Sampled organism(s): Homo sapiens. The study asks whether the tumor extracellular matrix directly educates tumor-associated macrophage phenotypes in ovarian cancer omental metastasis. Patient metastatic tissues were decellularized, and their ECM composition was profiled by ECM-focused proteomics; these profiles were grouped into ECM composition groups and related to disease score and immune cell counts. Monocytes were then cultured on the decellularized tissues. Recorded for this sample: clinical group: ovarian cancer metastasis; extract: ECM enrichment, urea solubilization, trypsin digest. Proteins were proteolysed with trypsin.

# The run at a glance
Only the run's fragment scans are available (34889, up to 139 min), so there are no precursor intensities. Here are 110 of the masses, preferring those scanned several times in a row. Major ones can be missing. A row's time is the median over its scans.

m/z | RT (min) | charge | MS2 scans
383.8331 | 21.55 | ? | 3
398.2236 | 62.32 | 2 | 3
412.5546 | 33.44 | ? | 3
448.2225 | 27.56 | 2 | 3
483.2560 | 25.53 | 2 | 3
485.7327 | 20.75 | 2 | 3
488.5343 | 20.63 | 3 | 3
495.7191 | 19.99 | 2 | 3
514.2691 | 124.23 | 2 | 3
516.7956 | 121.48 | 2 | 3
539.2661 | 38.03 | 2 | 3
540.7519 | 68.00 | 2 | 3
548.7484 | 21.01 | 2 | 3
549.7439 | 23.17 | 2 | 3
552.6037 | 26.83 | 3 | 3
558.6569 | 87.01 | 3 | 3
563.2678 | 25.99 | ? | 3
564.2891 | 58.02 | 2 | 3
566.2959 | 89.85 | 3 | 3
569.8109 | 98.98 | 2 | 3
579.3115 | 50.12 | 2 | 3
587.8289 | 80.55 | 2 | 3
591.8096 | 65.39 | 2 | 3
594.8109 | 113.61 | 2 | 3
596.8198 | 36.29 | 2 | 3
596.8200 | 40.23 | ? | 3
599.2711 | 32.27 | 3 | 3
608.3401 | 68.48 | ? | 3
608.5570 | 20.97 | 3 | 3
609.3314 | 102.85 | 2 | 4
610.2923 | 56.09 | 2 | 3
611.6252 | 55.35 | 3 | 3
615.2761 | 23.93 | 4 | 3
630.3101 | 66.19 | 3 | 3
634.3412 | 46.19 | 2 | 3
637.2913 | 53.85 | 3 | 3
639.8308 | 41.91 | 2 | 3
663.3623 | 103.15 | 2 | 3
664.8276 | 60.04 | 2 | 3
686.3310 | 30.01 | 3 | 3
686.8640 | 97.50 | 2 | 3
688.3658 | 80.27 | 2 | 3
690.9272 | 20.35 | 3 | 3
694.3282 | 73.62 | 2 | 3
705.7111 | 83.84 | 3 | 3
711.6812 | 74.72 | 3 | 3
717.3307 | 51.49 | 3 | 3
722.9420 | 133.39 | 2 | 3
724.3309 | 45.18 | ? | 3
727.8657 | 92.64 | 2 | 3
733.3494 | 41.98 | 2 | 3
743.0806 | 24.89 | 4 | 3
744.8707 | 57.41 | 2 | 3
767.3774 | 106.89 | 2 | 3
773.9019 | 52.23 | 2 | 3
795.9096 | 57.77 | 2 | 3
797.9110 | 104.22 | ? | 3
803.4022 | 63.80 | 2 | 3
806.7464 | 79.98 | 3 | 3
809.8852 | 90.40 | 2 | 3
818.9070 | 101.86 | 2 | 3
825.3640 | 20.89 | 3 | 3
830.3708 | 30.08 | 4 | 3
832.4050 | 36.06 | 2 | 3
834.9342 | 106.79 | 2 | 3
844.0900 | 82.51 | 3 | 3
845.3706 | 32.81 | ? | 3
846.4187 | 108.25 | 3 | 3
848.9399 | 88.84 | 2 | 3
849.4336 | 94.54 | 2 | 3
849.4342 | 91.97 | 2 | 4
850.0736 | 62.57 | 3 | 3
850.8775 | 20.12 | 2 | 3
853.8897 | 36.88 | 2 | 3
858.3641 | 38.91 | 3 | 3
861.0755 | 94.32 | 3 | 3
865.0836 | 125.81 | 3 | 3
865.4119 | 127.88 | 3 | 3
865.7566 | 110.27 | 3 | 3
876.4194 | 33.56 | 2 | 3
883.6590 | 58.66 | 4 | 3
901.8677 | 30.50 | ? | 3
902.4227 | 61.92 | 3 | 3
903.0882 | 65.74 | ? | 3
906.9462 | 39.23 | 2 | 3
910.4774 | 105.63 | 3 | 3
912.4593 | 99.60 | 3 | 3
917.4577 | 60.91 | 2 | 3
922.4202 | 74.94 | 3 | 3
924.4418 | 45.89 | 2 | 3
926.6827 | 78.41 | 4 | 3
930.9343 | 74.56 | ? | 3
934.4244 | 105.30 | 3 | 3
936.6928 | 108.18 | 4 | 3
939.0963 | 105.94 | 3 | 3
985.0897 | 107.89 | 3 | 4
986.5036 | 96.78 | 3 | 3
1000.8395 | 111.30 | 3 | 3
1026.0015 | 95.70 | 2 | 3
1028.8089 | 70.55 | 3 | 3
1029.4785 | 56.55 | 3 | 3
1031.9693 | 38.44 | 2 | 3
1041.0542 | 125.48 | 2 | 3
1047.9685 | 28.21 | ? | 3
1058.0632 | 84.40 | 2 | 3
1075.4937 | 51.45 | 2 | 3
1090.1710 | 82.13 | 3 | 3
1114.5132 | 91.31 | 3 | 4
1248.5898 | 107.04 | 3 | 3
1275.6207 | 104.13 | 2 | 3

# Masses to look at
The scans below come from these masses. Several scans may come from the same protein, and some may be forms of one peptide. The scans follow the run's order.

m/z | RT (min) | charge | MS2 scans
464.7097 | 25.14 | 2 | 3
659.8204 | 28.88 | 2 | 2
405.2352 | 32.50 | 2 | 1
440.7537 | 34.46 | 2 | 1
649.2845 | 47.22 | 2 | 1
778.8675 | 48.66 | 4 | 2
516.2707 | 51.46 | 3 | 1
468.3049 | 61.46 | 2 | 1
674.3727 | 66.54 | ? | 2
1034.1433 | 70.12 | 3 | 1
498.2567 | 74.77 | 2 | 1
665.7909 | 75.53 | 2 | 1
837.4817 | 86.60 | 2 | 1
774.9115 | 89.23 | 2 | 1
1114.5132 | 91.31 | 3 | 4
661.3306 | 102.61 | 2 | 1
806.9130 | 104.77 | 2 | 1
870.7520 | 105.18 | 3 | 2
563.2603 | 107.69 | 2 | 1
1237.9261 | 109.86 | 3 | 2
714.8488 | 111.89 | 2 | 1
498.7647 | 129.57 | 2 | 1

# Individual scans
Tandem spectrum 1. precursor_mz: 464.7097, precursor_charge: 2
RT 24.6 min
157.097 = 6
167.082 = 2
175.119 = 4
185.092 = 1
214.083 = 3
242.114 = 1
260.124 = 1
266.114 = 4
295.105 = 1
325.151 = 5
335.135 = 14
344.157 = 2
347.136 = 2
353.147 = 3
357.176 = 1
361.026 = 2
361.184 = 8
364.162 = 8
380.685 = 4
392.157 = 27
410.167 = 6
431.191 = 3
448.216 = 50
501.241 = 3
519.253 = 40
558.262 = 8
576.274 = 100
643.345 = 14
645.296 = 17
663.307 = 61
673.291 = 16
Ion assignments: 576.274 [y(6)] | 663.307 [y(7)] | 448.216 [y(4)] | 519.253 [y(5)] | 392.157 [b(5)-H2O] | 645.296 [y(7)-H2O] | 335.135 [b(4)-H2O] | 361.184 [y(3)] | 558.262 [y(6)-H2O] | 410.167 [b(5)] | 157.097 [int(PS-CO)] | 325.151 [a(4)] | 380.685 [y(8)++] | 175.119 [y(1)] | 266.114 [b(3)] | 501.241 [y(5)-H2O] | 353.147 [b(4)] | 431.191 [y(4)-NH3] | 167.082 [int(PS-H2O)] | 344.157 [y(3)-NH3] | 185.092 [int(PS)] | 242.114 [int(GPS)]
Match: (pyro)-QGPSGASGER - almost certain, 99%

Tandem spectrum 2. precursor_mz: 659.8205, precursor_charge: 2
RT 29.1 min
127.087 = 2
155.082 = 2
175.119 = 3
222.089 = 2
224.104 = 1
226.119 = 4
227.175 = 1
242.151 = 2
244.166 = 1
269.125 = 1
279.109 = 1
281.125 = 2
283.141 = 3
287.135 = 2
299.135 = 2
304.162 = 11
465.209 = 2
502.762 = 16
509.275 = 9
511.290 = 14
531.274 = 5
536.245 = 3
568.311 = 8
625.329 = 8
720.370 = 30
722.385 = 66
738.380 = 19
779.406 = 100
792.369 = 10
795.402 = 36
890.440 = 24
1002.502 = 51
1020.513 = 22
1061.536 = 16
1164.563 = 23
Ion assignments: 795.402 [y(9)] | 1164.563 [y(13)] | 1020.513 [y(11)] | 738.380 [y(8)] | 511.290 [y(5)] | 568.311 [y(6)] | 625.329 [y(7)] | 283.141 [int(GPQ)] | 281.125 [b(4)-H2O] | 299.135 [b(4)] | 127.087 [a(2)] | 155.082 [b(2)] | 224.104 [b(3)-H2O] | 244.166 [y(2)]
Match: GPSGPQGP(ox)GGPP(ox)GPK - about even, 45%; GPSGP(ox)QGPGGPP(ox)GPK - less likely, 25%; something unlisted - less likely, 30%

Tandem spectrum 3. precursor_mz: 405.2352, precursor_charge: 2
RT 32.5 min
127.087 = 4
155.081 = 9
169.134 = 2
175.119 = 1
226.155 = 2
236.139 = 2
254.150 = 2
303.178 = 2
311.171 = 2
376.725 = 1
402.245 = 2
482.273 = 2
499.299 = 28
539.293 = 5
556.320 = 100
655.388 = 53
Ion assignments: 556.320 [y(6)] | 655.388 [y(7)] | 499.299 [y(5)] | 155.081 [b(2)] | 539.293 [y(6)-NH3] | 127.087 [a(2)] | 482.273 [y(5)-NH3] | 236.139 [b(3)-H2O] | 226.155 [a(3)] | 303.178 [y(3)] | 402.245 [y(4)] | 311.171 [b(4)] | 254.150 [b(3)] | 175.119 [y(1)] | 376.725 [y(8)++]
Match: GPVGPVGAR - almost certain, 99%

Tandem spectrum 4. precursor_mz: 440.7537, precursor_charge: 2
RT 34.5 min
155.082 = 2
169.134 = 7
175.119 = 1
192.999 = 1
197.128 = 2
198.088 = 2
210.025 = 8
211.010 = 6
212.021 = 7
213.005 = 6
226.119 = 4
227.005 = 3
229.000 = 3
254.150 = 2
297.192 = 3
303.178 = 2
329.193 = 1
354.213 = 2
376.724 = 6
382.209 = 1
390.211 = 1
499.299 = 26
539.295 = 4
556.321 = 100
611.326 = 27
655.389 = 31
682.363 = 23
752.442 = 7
Compared with scan 3, the neutral mass is about 71.04 Da heavier. The peaks in common include scan 3's y(1), y(3), y(5), y(6), y(7) and y(8)++. Shifted by that mass: scan 3's b(2) to 226.119 (b(3) here), b(4) to 382.209 (b(5) here).
Ion assignments: 556.321 [y(6)] | 655.389 [y(7)] | 499.299 [y(5)] | 752.442 [y(8)] | 169.134 [int(PV-CO)] | 376.724 [y(8)++] | 226.119 [b(3)] | 539.295 [y(6)-NH3] | 303.178 [y(3)] | 155.082 [int(GP)] | 197.128 [int(PV)] | 354.213 [a(5)] | 254.150 [int(GPV)] | 382.209 [b(5)] | 175.119 [y(1)]
Match: AGPVGPVGAR - almost certain, 99%

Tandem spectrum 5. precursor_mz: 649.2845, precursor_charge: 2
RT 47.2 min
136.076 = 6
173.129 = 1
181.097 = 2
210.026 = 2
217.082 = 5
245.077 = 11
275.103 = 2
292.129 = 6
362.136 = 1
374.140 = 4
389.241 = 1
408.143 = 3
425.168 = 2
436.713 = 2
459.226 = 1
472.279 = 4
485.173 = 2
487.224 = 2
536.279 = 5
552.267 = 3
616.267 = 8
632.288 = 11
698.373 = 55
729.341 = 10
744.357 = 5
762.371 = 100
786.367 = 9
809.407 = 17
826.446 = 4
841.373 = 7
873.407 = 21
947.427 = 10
Ion assignments: 762.371 [y(6)] | 698.373 [y(6)-CH4SO] | 873.407 [y(7)-NH3] | 245.077 [b(2)] | 616.267 [int(PEM(ox)LE)] | 136.076 [imm(Y)] | 292.129 [int(YQ)] | 217.082 [a(2)] | 536.279 [y(4)] | 744.357 [y(6)-H2O] | 374.140 [int(PEM(ox))] | 472.279 [y(4)-CH4SO] | 408.143 [b(3)] | 487.224 [int(PEM(ox)L)] | 436.713 [y(7)-H2O++] | 389.241 [y(3)]
Match: DEYQPEM(ox)LEK - almost certain, 98%

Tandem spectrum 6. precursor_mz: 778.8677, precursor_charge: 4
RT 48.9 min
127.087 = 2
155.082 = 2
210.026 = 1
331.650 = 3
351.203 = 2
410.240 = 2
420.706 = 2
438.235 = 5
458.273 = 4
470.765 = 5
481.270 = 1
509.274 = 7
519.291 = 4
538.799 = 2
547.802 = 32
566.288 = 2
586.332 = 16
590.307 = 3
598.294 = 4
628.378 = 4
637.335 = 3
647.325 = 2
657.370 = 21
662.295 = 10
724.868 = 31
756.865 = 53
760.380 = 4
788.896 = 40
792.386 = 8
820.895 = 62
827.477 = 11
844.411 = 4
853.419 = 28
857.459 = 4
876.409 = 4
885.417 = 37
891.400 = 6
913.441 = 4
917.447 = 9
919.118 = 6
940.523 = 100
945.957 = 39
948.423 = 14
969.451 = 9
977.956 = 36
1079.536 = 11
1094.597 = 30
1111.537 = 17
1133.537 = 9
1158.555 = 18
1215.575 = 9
Ion assignments: 820.895 [y(17)++] | 756.865 [y(15)++] | 788.896 [y(17)-CH4SO++] | 945.957 [y(20)-CH4SO++] | 885.417 [y(18)++] | 977.956 [y(20)++] | 724.868 [y(15)-CH4SO++] | 853.419 [y(18)-CH4SO++] | 1158.555 [b(12)] | 1111.537 [y(23)++] | 948.423 [b(10)] | 1079.536 [y(23)-CH4SO++] | 662.295 [y(6)] | 969.451 [y(20)-NH3++] | 1215.575 [b(13)] | 792.386 [y(16)++] | 891.400 [b(9)] | 438.235 [int(PGLP(ox)G)] | 876.409 [y(18)-H2O++] | 598.294 [y(6)-CH4SO] | 760.380 [y(16)-CH4SO++] | 590.307 [int(PIGHQG)] | 331.650 [y(6)++]
Match: GDEGPIGHQGPIGQEGAP(ox)GRP(ox)GSPGLP(ox)GM(ox)P(ox)GR - less likely, 10%; GDEGPIGHQGPIGQEGAP(ox)GRPGSP(ox)GLP(ox)GM(ox)P(ox)GR - less likely, 10%; GDEGPIGHQGPIGQEGAPGRP(ox)GSP(ox)GLP(ox)GM(ox)P(ox)GR - less likely, 10%; something unlisted - more likely than not, 70%

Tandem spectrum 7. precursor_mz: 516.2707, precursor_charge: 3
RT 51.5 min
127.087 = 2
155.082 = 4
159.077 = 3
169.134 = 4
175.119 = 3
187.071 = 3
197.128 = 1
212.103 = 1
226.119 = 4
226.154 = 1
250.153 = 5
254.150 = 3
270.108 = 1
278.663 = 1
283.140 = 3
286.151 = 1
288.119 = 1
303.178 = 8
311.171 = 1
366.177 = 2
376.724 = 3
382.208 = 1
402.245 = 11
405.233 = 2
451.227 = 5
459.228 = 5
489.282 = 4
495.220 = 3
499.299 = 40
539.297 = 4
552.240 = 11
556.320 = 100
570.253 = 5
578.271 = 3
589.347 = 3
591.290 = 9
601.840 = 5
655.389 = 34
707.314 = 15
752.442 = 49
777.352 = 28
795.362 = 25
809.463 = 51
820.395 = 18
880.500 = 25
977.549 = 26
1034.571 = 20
Compared with scan 4, the neutral mass is about 666.30 Da heavier. Shared peaks include that scan's y(1), y(3), y(5), y(6), y(7), y(8) and y(8)++.
Ion assignments: 556.320 [y(6)] | 809.463 [y(9)] | 752.442 [y(8)] | 499.299 [y(5)] | 655.389 [y(7)] | 777.352 [b(10)-H2O] | 977.549 [y(11)] | 795.362 [b(10)] | 880.500 [y(10)] | 1034.571 [y(12)] | 402.245 [y(4)] | 552.240 [b(7)-H2O] | 303.178 [y(3)] | 570.253 [b(7)] | 601.840 [y(14)++] | 451.227 [int(PAGPAG)] | 250.153 [y(5)++] | 169.134 [int(PV-CO)] | 539.297 [y(6)-NH3] | 155.082 [int(GP)] | 489.282 [y(11)++] | 226.119 [int(GPA)] | 495.220 [b(6)-H2O] | 376.724 [y(8)++] | 187.071 [b(2)] | 175.119 [y(1)] | 159.077 [a(2)] | 254.150 [int(GPV)] | 283.140 [int(GPAG)] | 127.087 [int(GP-CO)] | 405.233 [y(9)++] | 197.128 [int(PV)] | 286.151 [y(3)-NH3] | 288.119 [b(3)] | 311.171 [int(GPVG)] | 270.108 [b(3)-H2O] | 278.663 [y(6)++]
Match: GETGPAGPAGPVGPVGAR - almost certain, 99%

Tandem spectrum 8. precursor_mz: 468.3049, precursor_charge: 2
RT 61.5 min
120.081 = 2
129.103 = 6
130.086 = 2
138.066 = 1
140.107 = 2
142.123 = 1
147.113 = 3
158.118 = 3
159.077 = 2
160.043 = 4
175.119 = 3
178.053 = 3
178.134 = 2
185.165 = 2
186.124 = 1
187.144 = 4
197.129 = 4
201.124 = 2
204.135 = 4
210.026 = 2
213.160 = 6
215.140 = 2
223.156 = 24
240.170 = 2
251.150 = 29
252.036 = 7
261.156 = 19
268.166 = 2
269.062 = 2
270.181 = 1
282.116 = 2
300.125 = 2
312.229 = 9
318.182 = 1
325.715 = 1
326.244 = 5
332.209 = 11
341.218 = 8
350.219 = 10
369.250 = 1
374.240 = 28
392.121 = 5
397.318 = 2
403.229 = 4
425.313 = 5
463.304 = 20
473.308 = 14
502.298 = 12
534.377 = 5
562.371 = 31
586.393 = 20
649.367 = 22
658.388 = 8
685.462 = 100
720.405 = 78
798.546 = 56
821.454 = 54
Ion assignments: 685.462 [y(7)] | 798.546 [y(8)] | 562.371 [b(5)] | 251.150 [b(2)] | 374.240 [y(4)] | 223.156 [a(2)] | 463.304 [b(4)] | 586.393 [y(6)] | 261.156 [y(3)] | 473.308 [y(5)] | 332.209 [b(3)-H2O] | 350.219 [b(3)] | 312.229 [int(VLV)] | 213.160 [int(LV)] | 129.103 [y(1)-H2O] | 534.377 [a(5)] | 326.244 [int(LVL)] | 425.313 [int(LVLV)] | 204.135 [y(2)] | 147.113 [y(1)] | 130.086 [y(1)-NH3] | 185.165 [int(LV-CO)] | 186.124 [y(2)-H2O] | 270.181 [int(VLG)]
Match: HLVLVLGGK - almost certain, 99%

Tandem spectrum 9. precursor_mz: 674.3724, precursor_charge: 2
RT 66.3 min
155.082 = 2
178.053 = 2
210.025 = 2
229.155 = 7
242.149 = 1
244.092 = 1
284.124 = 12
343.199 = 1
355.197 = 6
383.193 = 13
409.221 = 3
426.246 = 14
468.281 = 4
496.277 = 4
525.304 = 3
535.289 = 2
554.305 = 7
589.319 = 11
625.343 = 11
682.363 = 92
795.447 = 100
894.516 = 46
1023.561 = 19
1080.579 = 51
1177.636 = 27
Ion assignments: 795.447 [y(8)] | 682.363 [y(7)] | 1080.579 [y(11)] | 894.516 [y(9)] | 1177.636 [y(12)] | 1023.561 [y(10)] | 426.246 [y(4)] | 383.193 [int(PGEV)] | 284.124 [int(PGE)] | 589.319 [y(12)++] | 625.343 [y(6)] | 554.305 [y(5)] | 496.277 [int(PGEVL)] | 409.221 [y(4)-NH3] | 535.289 [b(6)-H2O] | 155.082 [int(PG)] | 242.149 [int(LGA)]
Match: GLPGEVLGAQPGPR - almost certain, 99%

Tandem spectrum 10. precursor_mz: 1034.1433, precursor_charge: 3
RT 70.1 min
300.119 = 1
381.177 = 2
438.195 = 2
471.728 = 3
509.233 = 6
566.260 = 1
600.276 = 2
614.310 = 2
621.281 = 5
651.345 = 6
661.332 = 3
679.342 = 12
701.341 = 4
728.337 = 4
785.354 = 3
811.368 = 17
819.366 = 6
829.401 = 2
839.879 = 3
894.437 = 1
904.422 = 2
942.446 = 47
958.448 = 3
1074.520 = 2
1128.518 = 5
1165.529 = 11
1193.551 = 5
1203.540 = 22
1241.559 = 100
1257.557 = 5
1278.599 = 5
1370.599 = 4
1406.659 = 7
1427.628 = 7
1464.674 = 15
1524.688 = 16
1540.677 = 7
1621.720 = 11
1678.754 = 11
Ion assignments: 1241.559 [y(13)] | 942.446 [y(10)] | 679.342 [b(8)] | 1406.659 [b(15)] | 1540.677 [y(16)] | 1427.628 [y(15)] | 819.366 [y(17)++] | 651.345 [a(8)] | 509.233 [int(P(ox)GPP(ox)GA)] | 1278.599 [b(14)] | 621.281 [y(13)++] | 1128.518 [y(12)] | 1370.599 [y(14)] | 701.341 [y(7)] | 471.728 [y(10)++] | 661.332 [b(8)-H2O] | 614.310 [y(6)] | 829.401 [y(9)] | 1074.520 [b(12)] | 600.276 [int(P(ox)GPQGF)] | 381.177 [int(P(ox)GPP(ox))] | 300.119 [int(P(ox)GE)]
Match: GLP(ox)GPP(ox)GAP(ox)GPQGFQGPP(ox)GEP(ox)GEP(ox)GASGPMGPR - less likely, 15%; GLP(ox)GPP(ox)GAP(ox)GP(ox)QGFQGPPGEP(ox)GEP(ox)GASGPMGPR - less likely, 10%; something unlisted - more likely than not, 75%

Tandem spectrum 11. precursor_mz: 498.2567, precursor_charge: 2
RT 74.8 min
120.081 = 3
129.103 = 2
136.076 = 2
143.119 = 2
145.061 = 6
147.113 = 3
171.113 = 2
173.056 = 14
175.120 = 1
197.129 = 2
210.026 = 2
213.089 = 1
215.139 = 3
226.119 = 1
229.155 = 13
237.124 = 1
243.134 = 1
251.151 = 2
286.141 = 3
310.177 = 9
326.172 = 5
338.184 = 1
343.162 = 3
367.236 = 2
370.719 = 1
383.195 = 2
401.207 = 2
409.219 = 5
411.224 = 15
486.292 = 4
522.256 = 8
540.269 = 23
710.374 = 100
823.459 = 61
Ion assignments: 710.374 [y(6)] | 823.459 [y(7)] | 540.269 [y(4)] | 411.224 [y(3)] | 173.056 [b(1)] | 310.177 [y(2)] | 522.256 [y(4)-H2O] | 145.061 [a(1)] | 286.141 [b(2)] | 215.139 [int(LE-CO)] | 147.113 [y(1)] | 343.162 [b(3)] | 129.103 [y(1)-H2O] | 143.119 [int(LG-CO)] | 401.207 [int(GLET)] | 171.113 [int(LG)] | 136.076 [imm(Y)] | 243.134 [int(LE)]
Match: (carb)-ELGLETYK - about even, 45%; (carb)-ELGIETYK - about even, 45%

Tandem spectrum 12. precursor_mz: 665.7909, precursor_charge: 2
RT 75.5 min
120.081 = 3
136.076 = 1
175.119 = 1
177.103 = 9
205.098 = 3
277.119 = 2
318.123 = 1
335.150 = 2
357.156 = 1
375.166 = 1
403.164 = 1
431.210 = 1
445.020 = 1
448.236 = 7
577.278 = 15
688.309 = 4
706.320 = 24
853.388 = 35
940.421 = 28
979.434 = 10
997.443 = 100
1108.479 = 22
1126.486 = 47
Ion assignments: 997.443 [y(8)] | 1126.486 [y(9)] | 853.388 [y(6)] | 940.421 [y(7)] | 706.320 [y(5)] | 1108.479 [y(9)-H2O] | 577.278 [y(4)] | 979.434 [y(8)-H2O] | 177.103 [a(2)] | 448.236 [y(3)] | 688.309 [y(5)-H2O] | 120.081 [imm(F)] | 205.098 [b(2)] | 335.150 [y(2)] | 277.119 [int(FE)] | 431.210 [y(3)-NH3] | 318.123 [y(2)-NH3] | 175.119 [y(1)] | 403.164 [int(ELC(cam))]
Match: GFEGSFEELC(cam)R - almost certain, 99%

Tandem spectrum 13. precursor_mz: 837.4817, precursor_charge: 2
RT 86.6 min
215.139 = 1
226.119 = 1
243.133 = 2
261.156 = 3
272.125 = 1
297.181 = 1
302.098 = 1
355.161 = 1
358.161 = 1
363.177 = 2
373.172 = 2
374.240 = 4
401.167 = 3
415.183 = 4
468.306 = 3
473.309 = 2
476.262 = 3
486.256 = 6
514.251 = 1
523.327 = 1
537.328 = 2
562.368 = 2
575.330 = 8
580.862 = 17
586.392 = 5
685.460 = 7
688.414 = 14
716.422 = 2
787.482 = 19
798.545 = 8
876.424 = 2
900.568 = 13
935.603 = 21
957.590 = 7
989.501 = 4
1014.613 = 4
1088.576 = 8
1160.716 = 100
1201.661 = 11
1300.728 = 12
Relative to scan 8, the neutral mass is about 738.35 Da heavier. Recurring here: scan 8's y(3), y(4), y(5), y(6), y(7) and y(8). Shifted by that mass: scan 8's b(2) to 989.501 (b(9) here), b(3) to 1088.576 (b(10) here), b(4) to 1201.661 (b(11) here), b(5) to 1300.728 (b(12) here).
Ion assignments: 1160.716 [y(11)] | 935.603 [y(9)] | 580.862 [y(11)++] | 688.414 [int(PQHLVL)] | 1300.728 [b(12)] | 1201.661 [b(11)] | 1088.576 [b(10)] | 575.330 [int(PQHLV)] | 798.545 [y(8)] | 685.460 [y(7)] | 486.256 [b(9)-H2O++] | 586.392 [y(6)] | 989.501 [b(9)] | 374.240 [y(4)] | 415.183 [b(4)] | 476.262 [int(PQHL)] | 261.156 [y(3)] | 468.306 [y(9)++] | 401.167 [int(EDGV)] | 473.309 [y(5)] | 876.424 [b(8)] | 243.133 [b(2)] | 363.177 [int(PQH)] | 716.422 [y(14)++] | 272.125 [int(DGV)] | 226.119 [int(PQ)] | 302.098 [int(EDG)] | 358.161 [b(3)] | 514.251 [b(5)] | 215.139 [a(2)]
Match: IEDGVPQHLVLVLGGK - almost certain, 99%

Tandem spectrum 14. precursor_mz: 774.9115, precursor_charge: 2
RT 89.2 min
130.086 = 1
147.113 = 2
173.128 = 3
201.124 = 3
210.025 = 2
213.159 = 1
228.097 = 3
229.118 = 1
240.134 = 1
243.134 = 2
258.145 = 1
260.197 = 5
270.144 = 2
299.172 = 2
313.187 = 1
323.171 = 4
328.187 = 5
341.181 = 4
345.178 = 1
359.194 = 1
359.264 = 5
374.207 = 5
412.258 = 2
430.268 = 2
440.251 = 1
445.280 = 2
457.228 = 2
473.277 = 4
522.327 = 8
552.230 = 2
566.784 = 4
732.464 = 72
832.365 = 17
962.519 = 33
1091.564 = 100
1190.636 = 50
Ion assignments: 1091.564 [y(9)] | 732.464 [y(6)] | 1190.636 [y(10)] | 962.519 [y(8)] | 522.327 [y(4)] | 359.264 [y(3)] | 260.197 [y(2)] | 374.207 [int(PLY)] | 341.181 [b(4)-H2O] | 473.277 [int(PLYV)] | 201.124 [int(TV)] | 173.128 [int(TV-CO)] | 147.113 [y(1)] | 213.159 [int(VL)] | 440.251 [b(5)-H2O] | 229.118 [int(VE)] | 258.145 [b(3)] | 240.134 [b(3)-H2O] | 130.086 [y(1)-NH3] | 345.178 [int(GSTV)] | 359.194 [b(4)]
Match: IGSTVEDN(deam)PLYVLK - almost certain, 98%

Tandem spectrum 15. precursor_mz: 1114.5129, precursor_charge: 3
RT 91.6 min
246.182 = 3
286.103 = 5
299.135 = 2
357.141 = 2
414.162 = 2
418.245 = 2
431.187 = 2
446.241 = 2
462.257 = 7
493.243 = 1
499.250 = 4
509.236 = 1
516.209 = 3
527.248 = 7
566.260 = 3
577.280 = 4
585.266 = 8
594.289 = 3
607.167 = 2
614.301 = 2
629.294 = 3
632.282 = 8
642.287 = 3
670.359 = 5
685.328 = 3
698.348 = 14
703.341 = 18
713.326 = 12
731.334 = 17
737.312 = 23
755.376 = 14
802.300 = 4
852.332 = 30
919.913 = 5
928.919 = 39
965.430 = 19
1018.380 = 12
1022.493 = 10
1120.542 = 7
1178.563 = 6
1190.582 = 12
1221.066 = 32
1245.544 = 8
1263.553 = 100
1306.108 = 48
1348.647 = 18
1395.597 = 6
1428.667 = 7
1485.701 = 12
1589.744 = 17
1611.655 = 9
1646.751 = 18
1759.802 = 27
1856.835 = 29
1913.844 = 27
Ion assignments: 1263.553 [y(11)] | 1306.108 [y(26)++] | 928.919 [y(18)++] | 1221.066 [y(24)++] | 852.332 [y(7)] | 1856.835 [y(18)] | 1759.802 [y(17)] | 1913.844 [y(19)] | 737.312 [y(6)] | 965.430 [y(8)] | 1646.751 [y(16)] | 703.341 [a(8)] | 731.334 [b(8)] | 713.326 [b(8)-H2O] | 1485.701 [b(16)] | 632.282 [y(11)++] | 585.266 [int(P(ox)GPP(ox)GF)] | 1245.544 [y(11)-H2O] | 1428.667 [b(15)] | 527.248 [int(P(ox)GQID)] | 462.257 [y(4)] | 286.103 [int(P(ox)GD)] | 919.913 [y(18)-H2O++] | 577.280 [y(5)] | 246.182 [y(2)] | 414.162 [int(P(ox)GDAG)] | 299.135 [int(P(ox)GQ)] | 357.141 [int(P(ox)GDA)] | 493.243 [int(PP(ox)GPAG)]
Match: GFP(ox)GDAGLP(ox)GPP(ox)GFLGPP(ox)GPAGTP(ox)GQIDC(cam)DTDVK - less likely, 35%; something unlisted - more likely than not, 65%

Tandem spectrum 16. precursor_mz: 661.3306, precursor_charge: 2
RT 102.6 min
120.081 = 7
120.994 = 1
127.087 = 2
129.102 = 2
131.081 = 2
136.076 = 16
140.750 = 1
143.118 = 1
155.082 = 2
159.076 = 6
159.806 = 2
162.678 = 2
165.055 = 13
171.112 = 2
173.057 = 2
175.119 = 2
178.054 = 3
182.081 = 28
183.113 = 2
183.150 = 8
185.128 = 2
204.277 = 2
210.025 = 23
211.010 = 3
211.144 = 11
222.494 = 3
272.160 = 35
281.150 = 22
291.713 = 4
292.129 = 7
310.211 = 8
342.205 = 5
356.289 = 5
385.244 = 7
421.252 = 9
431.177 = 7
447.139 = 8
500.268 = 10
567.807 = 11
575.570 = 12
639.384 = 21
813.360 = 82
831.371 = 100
Ion assignments: 831.371 [b(8)] | 813.360 [b(8)-H2O] | 272.160 [b(3)] | 182.081 [y(1)] | 281.150 [y(2)] | 136.076 [imm(Y)] | 211.144 [int(PL)] | 500.268 [b(5)] | 183.150 [int(PL-CO)] | 310.211 [int(PLV)] | 431.177 [int(LDSD)] | 385.244 [b(4)] | 159.076 [b(2)] | 342.205 [int(LLD)] | 185.128 [int(AL)] | 131.081 [a(2)]
Match: SALLDSDEPLVY - almost certain, 99%

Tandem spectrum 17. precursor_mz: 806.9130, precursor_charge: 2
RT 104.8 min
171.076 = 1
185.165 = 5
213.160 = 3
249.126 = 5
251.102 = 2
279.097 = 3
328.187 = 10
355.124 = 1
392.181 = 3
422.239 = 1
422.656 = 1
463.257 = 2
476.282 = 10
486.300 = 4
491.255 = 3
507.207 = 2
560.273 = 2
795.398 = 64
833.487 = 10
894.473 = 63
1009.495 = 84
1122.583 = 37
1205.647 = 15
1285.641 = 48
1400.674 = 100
Ion assignments: 1400.674 [y(12)] | 1009.495 [y(9)] | 795.398 [y(7)] | 894.473 [y(8)] | 1285.641 [y(11)] | 1122.583 [y(10)] | 476.282 [y(4)] | 328.187 [b(3)] | 185.165 [a(2)] | 279.097 [int(DY)] | 392.181 [int(DYL)] | 491.255 [b(4)] | 213.160 [b(2)] | 507.207 [int(DYLD)] | 463.257 [a(4)] | 251.102 [int(DY-CO)]
Match: LVDYLDVGFDTTRV - almost certain, 99%

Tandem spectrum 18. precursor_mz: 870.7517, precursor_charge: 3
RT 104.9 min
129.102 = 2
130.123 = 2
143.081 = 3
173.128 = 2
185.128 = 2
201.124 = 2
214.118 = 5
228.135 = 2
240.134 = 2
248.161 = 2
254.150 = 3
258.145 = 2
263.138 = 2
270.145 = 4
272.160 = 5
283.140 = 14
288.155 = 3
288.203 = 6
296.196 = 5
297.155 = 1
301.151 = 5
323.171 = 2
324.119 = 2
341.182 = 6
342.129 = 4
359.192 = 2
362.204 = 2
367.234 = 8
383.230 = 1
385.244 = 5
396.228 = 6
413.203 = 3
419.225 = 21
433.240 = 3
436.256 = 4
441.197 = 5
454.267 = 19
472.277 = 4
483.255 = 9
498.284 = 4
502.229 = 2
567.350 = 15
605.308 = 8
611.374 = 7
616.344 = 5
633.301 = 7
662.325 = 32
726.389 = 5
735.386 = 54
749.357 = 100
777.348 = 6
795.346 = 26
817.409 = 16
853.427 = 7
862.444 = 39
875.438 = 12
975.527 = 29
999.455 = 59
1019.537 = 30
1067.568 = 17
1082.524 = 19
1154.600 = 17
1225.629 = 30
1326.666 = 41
Ion assignments: 454.267 [b(5)-H2O] | 341.182 [b(4)-H2O] | 272.160 [b(3)] | 472.277 [b(5)] | 254.150 [b(3)-H2O] | 359.192 [b(4)] | 129.102 [y(1)-H2O]
Match: GTLSITTTEIYFEVDEDDSAFKK with an M+1 precursor - less likely, 25%; something unlisted - more likely than not, 75%

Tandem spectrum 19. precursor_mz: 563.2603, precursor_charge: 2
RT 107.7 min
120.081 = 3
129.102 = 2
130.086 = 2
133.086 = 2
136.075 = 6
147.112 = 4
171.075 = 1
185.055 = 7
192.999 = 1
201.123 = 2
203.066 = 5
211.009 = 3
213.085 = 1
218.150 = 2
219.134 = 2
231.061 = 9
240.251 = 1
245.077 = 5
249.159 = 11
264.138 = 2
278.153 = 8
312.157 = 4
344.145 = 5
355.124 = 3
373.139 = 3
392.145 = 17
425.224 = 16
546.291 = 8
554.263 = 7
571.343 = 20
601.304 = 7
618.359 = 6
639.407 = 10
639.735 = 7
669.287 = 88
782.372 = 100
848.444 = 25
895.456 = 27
Ion assignments: 782.372 [y(6)] | 669.287 [y(5)] | 895.456 [y(7)] | 392.145 [int(DEF)] | 425.224 [y(3)] | 231.061 [b(2)] | 278.153 [y(2)] | 554.263 [y(4)] | 245.077 [int(DE)] | 203.066 [a(2)] | 344.145 [b(3)] | 147.112 [y(1)] | 120.081 [imm(F)] | 129.102 [y(1)-H2O] | 130.086 [y(1)-NH3]
Match: DDLIDEFMK - almost certain, 99%

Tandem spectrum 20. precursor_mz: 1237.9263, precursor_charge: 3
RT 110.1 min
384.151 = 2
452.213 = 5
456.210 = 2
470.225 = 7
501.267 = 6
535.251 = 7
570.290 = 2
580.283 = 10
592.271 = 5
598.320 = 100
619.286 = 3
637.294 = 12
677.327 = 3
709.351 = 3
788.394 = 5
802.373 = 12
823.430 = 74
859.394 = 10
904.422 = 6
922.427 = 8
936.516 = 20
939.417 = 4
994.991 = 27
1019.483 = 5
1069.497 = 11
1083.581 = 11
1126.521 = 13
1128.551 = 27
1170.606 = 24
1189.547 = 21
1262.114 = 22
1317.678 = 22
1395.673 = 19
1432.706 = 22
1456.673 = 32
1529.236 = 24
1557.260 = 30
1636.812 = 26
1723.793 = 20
Ion assignments: 598.320 [y(5)] | 823.430 [y(7)] | 1456.673 [b(17)] | 1128.551 [y(21)++] | 994.991 [y(18)++] | 1636.812 [y(14)] | 1170.606 [y(10)] | 1529.236 [y(30)++] | 1262.114 [y(24)++] | 1317.678 [y(11)] | 1432.706 [y(12)] | 1189.547 [b(14)] | 1723.793 [b(20)] | 936.516 [y(8)] | 1395.673 [y(27)++] | 637.294 [b(8)-H2O] | 1083.581 [y(9)] | 922.427 [b(11)] | 535.251 [int(PP(ox)GPP(ox)G)] | 501.267 [y(4)] | 904.422 [b(11)-H2O] | 1019.483 [b(12)] | 452.213 [int(PPQE)] | 709.351 [y(6)-NH3] | 677.327 [int(PQPPQE)] | 384.151 [b(5)-H2O]
Match: TGDAGPVGPP(ox)GPP(ox)GP(ox)PGP(ox)PGPPSAGFDFSFLPQPPQEK - less likely, 10%; TGDAGPVGP(ox)PGPP(ox)GPP(ox)GP(ox)PGPPSAGFDFSFLPQPPQEK - less likely, 10%; TGDAGPVGP(ox)PGPP(ox)GP(ox)PGPP(ox)GPPSAGFDFSFLPQPPQEK - less likely, 10%; something unlisted - more likely than not, 70%

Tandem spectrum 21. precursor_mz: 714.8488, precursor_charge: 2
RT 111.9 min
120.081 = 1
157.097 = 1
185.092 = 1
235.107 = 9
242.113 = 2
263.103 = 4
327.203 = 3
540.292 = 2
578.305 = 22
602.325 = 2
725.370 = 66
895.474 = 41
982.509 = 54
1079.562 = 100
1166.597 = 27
Ion assignments: 1079.562 [y(10)] | 725.370 [y(6)] | 982.509 [y(9)] | 895.474 [y(8)] | 1166.597 [y(11)] | 578.305 [y(5)] | 235.107 [a(2)] | 263.103 [b(2)] | 242.113 [int(PSG)] | 540.292 [y(10)++] | 185.092 [int(SP)] | 157.097 [int(SP-CO)] | 120.081 [imm(F)]
Match: DFSPSGIFGAFQR - almost certain, 99%

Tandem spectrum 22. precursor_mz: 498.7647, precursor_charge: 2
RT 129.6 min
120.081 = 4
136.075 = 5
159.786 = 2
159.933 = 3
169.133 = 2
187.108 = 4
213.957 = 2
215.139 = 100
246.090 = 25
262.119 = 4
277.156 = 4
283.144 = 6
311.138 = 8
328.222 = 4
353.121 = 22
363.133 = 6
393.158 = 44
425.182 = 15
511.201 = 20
Ion assignments: 215.139 [y(2)] | 393.158 [b(3)] | 246.090 [b(2)] | 425.182 [int(NFY)] | 311.138 [int(FY)] | 283.144 [int(FY-CO)] | 136.075 [imm(Y)] | 328.222 [y(3)] | 120.081 [imm(F)] | 277.156 [int(YI)] | 262.119 [int(NF)]
Match: MNFYILPV - highly likely, 90%

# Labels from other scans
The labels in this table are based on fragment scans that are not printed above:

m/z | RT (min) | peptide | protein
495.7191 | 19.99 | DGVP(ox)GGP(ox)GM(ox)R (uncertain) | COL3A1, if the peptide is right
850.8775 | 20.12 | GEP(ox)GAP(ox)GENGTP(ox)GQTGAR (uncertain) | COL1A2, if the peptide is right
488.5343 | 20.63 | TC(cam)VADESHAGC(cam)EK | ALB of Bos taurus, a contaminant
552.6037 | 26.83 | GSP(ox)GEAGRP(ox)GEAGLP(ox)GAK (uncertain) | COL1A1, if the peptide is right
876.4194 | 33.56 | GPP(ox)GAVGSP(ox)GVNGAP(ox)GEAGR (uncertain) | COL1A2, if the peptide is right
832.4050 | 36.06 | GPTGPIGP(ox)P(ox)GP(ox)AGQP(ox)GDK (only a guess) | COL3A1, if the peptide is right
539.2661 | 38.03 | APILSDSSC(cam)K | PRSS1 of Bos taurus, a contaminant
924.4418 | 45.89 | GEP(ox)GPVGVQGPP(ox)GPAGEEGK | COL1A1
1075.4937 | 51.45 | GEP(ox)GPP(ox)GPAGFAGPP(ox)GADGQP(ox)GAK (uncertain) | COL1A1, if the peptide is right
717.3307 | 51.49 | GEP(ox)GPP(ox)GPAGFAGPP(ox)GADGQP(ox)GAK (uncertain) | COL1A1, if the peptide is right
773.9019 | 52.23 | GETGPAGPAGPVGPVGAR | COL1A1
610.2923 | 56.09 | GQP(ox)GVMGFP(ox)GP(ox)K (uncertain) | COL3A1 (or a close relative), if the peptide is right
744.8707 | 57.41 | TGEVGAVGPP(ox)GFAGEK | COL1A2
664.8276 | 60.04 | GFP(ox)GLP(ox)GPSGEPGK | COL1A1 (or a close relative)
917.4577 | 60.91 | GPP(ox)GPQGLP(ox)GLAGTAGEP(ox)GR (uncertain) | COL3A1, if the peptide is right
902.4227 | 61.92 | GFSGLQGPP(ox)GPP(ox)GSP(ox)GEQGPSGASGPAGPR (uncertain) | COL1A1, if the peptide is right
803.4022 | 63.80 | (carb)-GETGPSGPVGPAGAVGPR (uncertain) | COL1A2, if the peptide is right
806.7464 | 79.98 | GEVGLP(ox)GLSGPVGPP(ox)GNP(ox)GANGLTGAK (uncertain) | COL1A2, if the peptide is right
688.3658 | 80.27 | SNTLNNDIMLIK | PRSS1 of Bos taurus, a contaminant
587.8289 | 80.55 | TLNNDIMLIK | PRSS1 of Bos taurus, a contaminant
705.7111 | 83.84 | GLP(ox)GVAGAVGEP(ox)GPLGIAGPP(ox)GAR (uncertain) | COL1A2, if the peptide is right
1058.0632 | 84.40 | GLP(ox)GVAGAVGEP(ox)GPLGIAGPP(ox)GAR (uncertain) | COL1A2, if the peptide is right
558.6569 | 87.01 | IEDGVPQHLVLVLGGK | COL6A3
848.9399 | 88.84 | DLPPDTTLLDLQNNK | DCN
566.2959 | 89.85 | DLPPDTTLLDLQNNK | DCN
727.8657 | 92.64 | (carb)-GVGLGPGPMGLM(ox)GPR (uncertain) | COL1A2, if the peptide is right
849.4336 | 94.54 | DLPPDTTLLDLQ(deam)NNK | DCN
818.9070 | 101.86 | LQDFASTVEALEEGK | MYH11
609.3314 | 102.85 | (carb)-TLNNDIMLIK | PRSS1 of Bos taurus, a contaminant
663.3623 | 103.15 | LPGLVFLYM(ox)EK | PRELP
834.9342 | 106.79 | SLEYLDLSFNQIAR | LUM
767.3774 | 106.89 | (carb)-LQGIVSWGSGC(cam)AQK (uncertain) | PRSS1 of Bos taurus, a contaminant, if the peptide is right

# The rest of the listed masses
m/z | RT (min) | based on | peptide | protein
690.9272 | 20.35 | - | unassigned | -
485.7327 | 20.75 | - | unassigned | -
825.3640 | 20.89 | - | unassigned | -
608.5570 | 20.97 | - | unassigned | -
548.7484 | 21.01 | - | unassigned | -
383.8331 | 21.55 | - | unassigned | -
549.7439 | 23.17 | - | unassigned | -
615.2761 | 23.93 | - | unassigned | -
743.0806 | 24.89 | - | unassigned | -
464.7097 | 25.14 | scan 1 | (pyro)-QGPSGASGER | COL1A1
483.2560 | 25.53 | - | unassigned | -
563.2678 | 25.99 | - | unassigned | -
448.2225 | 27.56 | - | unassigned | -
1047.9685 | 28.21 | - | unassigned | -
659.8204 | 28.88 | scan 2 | GPSGPQGP(ox)GGPP(ox)GPK (only a guess) | COL1A1, if the peptide is right
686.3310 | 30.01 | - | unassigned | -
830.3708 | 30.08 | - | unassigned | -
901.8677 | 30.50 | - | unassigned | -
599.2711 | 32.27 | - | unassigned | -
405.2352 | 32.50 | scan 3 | GPVGPVGAR | COL1A1
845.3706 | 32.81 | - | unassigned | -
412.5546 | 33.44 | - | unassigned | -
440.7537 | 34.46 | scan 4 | AGPVGPVGAR | COL1A1
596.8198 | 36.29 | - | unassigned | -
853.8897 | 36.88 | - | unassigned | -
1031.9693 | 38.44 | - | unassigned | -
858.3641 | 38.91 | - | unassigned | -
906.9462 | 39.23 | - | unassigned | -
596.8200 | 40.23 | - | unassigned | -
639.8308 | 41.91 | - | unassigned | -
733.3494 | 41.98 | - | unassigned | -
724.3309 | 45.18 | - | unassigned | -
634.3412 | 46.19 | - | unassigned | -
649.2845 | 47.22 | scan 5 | DEYQPEM(ox)LEK | COL6A3
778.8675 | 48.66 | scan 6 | GDEGPIGHQGPIGQEGAP(ox)GRP(ox)GSPGLP(ox)GM(ox)P(ox)GR (only a guess) | COL4A2, if the peptide is right
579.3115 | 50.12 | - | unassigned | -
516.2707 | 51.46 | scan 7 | GETGPAGPAGPVGPVGAR | COL1A1
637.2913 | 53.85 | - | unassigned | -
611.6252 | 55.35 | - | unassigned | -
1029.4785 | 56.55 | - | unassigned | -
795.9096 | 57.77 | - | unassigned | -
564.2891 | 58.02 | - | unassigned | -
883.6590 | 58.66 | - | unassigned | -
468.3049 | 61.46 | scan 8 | HLVLVLGGK | COL6A3
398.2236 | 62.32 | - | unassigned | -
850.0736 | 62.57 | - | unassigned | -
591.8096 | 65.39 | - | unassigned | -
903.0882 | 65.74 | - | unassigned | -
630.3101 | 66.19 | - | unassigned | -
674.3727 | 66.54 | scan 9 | GLPGEVLGAQPGPR | COL4A2
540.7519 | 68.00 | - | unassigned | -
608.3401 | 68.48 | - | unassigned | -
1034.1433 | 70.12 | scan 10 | GLP(ox)GPP(ox)GAP(ox)GPQGFQGPP(ox)GEP(ox)GEP(ox)GASGPMGPR (only a guess) | COL1A1, if the peptide is right
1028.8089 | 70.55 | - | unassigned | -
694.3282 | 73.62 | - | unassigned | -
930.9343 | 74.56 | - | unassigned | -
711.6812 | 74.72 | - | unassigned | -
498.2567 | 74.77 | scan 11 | (carb)-ELGLETYK (I or L uncertain) | MAOA (or a close relative)
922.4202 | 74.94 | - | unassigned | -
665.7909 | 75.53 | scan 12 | GFEGSFEELC(cam)R | ACSL1
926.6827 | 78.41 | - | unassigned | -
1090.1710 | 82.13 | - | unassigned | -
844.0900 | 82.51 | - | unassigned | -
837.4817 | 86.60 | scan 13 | IEDGVPQHLVLVLGGK | COL6A3
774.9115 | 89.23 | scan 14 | IGSTVEDN(deam)PLYVLK | CPA3
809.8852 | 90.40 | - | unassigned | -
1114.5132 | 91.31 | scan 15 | GFP(ox)GDAGLP(ox)GPP(ox)GFLGPP(ox)GPAGTP(ox)GQIDC(cam)DTDVK (only a guess) | COL4A2, if the peptide is right
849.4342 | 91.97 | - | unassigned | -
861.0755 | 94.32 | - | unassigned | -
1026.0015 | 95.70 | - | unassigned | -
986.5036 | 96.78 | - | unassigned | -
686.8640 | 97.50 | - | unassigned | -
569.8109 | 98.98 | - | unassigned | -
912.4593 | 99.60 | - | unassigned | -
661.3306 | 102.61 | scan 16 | SALLDSDEPLVY | ACSL1
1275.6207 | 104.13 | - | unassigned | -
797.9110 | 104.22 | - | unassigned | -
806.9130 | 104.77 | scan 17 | LVDYLDVGFDTTRV | COL6A3
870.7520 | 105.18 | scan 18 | GTLSITTTEIYFEVDEDDSAFKK with an M+1 precursor (only a guess) | -
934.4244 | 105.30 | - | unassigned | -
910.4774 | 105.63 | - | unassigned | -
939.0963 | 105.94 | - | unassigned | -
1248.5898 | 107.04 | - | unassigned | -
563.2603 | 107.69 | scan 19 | DDLIDEFMK | ME2
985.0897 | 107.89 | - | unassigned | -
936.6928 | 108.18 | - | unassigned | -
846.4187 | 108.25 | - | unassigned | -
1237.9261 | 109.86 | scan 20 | TGDAGPVGPP(ox)GPP(ox)GP(ox)PGP(ox)PGPPSAGFDFSFLPQPPQEK (only a guess) | COL1A1, if the peptide is right
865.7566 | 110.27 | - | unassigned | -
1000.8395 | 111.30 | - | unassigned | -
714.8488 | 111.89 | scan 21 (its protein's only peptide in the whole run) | DFSPSGIFGAFQR | ATP5MF (rests on one peptide)
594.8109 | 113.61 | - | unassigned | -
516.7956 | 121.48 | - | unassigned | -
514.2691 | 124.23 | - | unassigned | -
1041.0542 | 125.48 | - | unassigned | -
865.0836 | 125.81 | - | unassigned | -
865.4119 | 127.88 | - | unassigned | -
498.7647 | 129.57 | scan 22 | MNFYILPV | CPA3
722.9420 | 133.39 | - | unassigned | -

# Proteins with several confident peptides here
- Scans 1, 3, 4 and 7: 4 peptides of Collagen alpha-1(I) chain (COL1A1, P02452). These scans cover residues 985-994 and 1067-1084 of its 1464 residues. Scans 2, 10 and 20 may belong here too.
- Scans 5, 8, 13 and 17: 4 peptides of Collagen alpha-3(VI) chain (COL6A3, P12111). These scans cover residues 1258-1271, 1536-1551 and 1904-1913 of its 3177 residues.
- Scans 12 and 16: 2 peptides of Long-chain-fatty-acid--CoA ligase 1 (ACSL1, P33121). These scans cover residues 73-84 and 616-626 of its 698 residues.
- Scans 14 and 22: 2 peptides of Mast cell carboxypeptidase A (CPA3, P15088). These scans cover residues 145-158 and 210-217 of its 417 residues.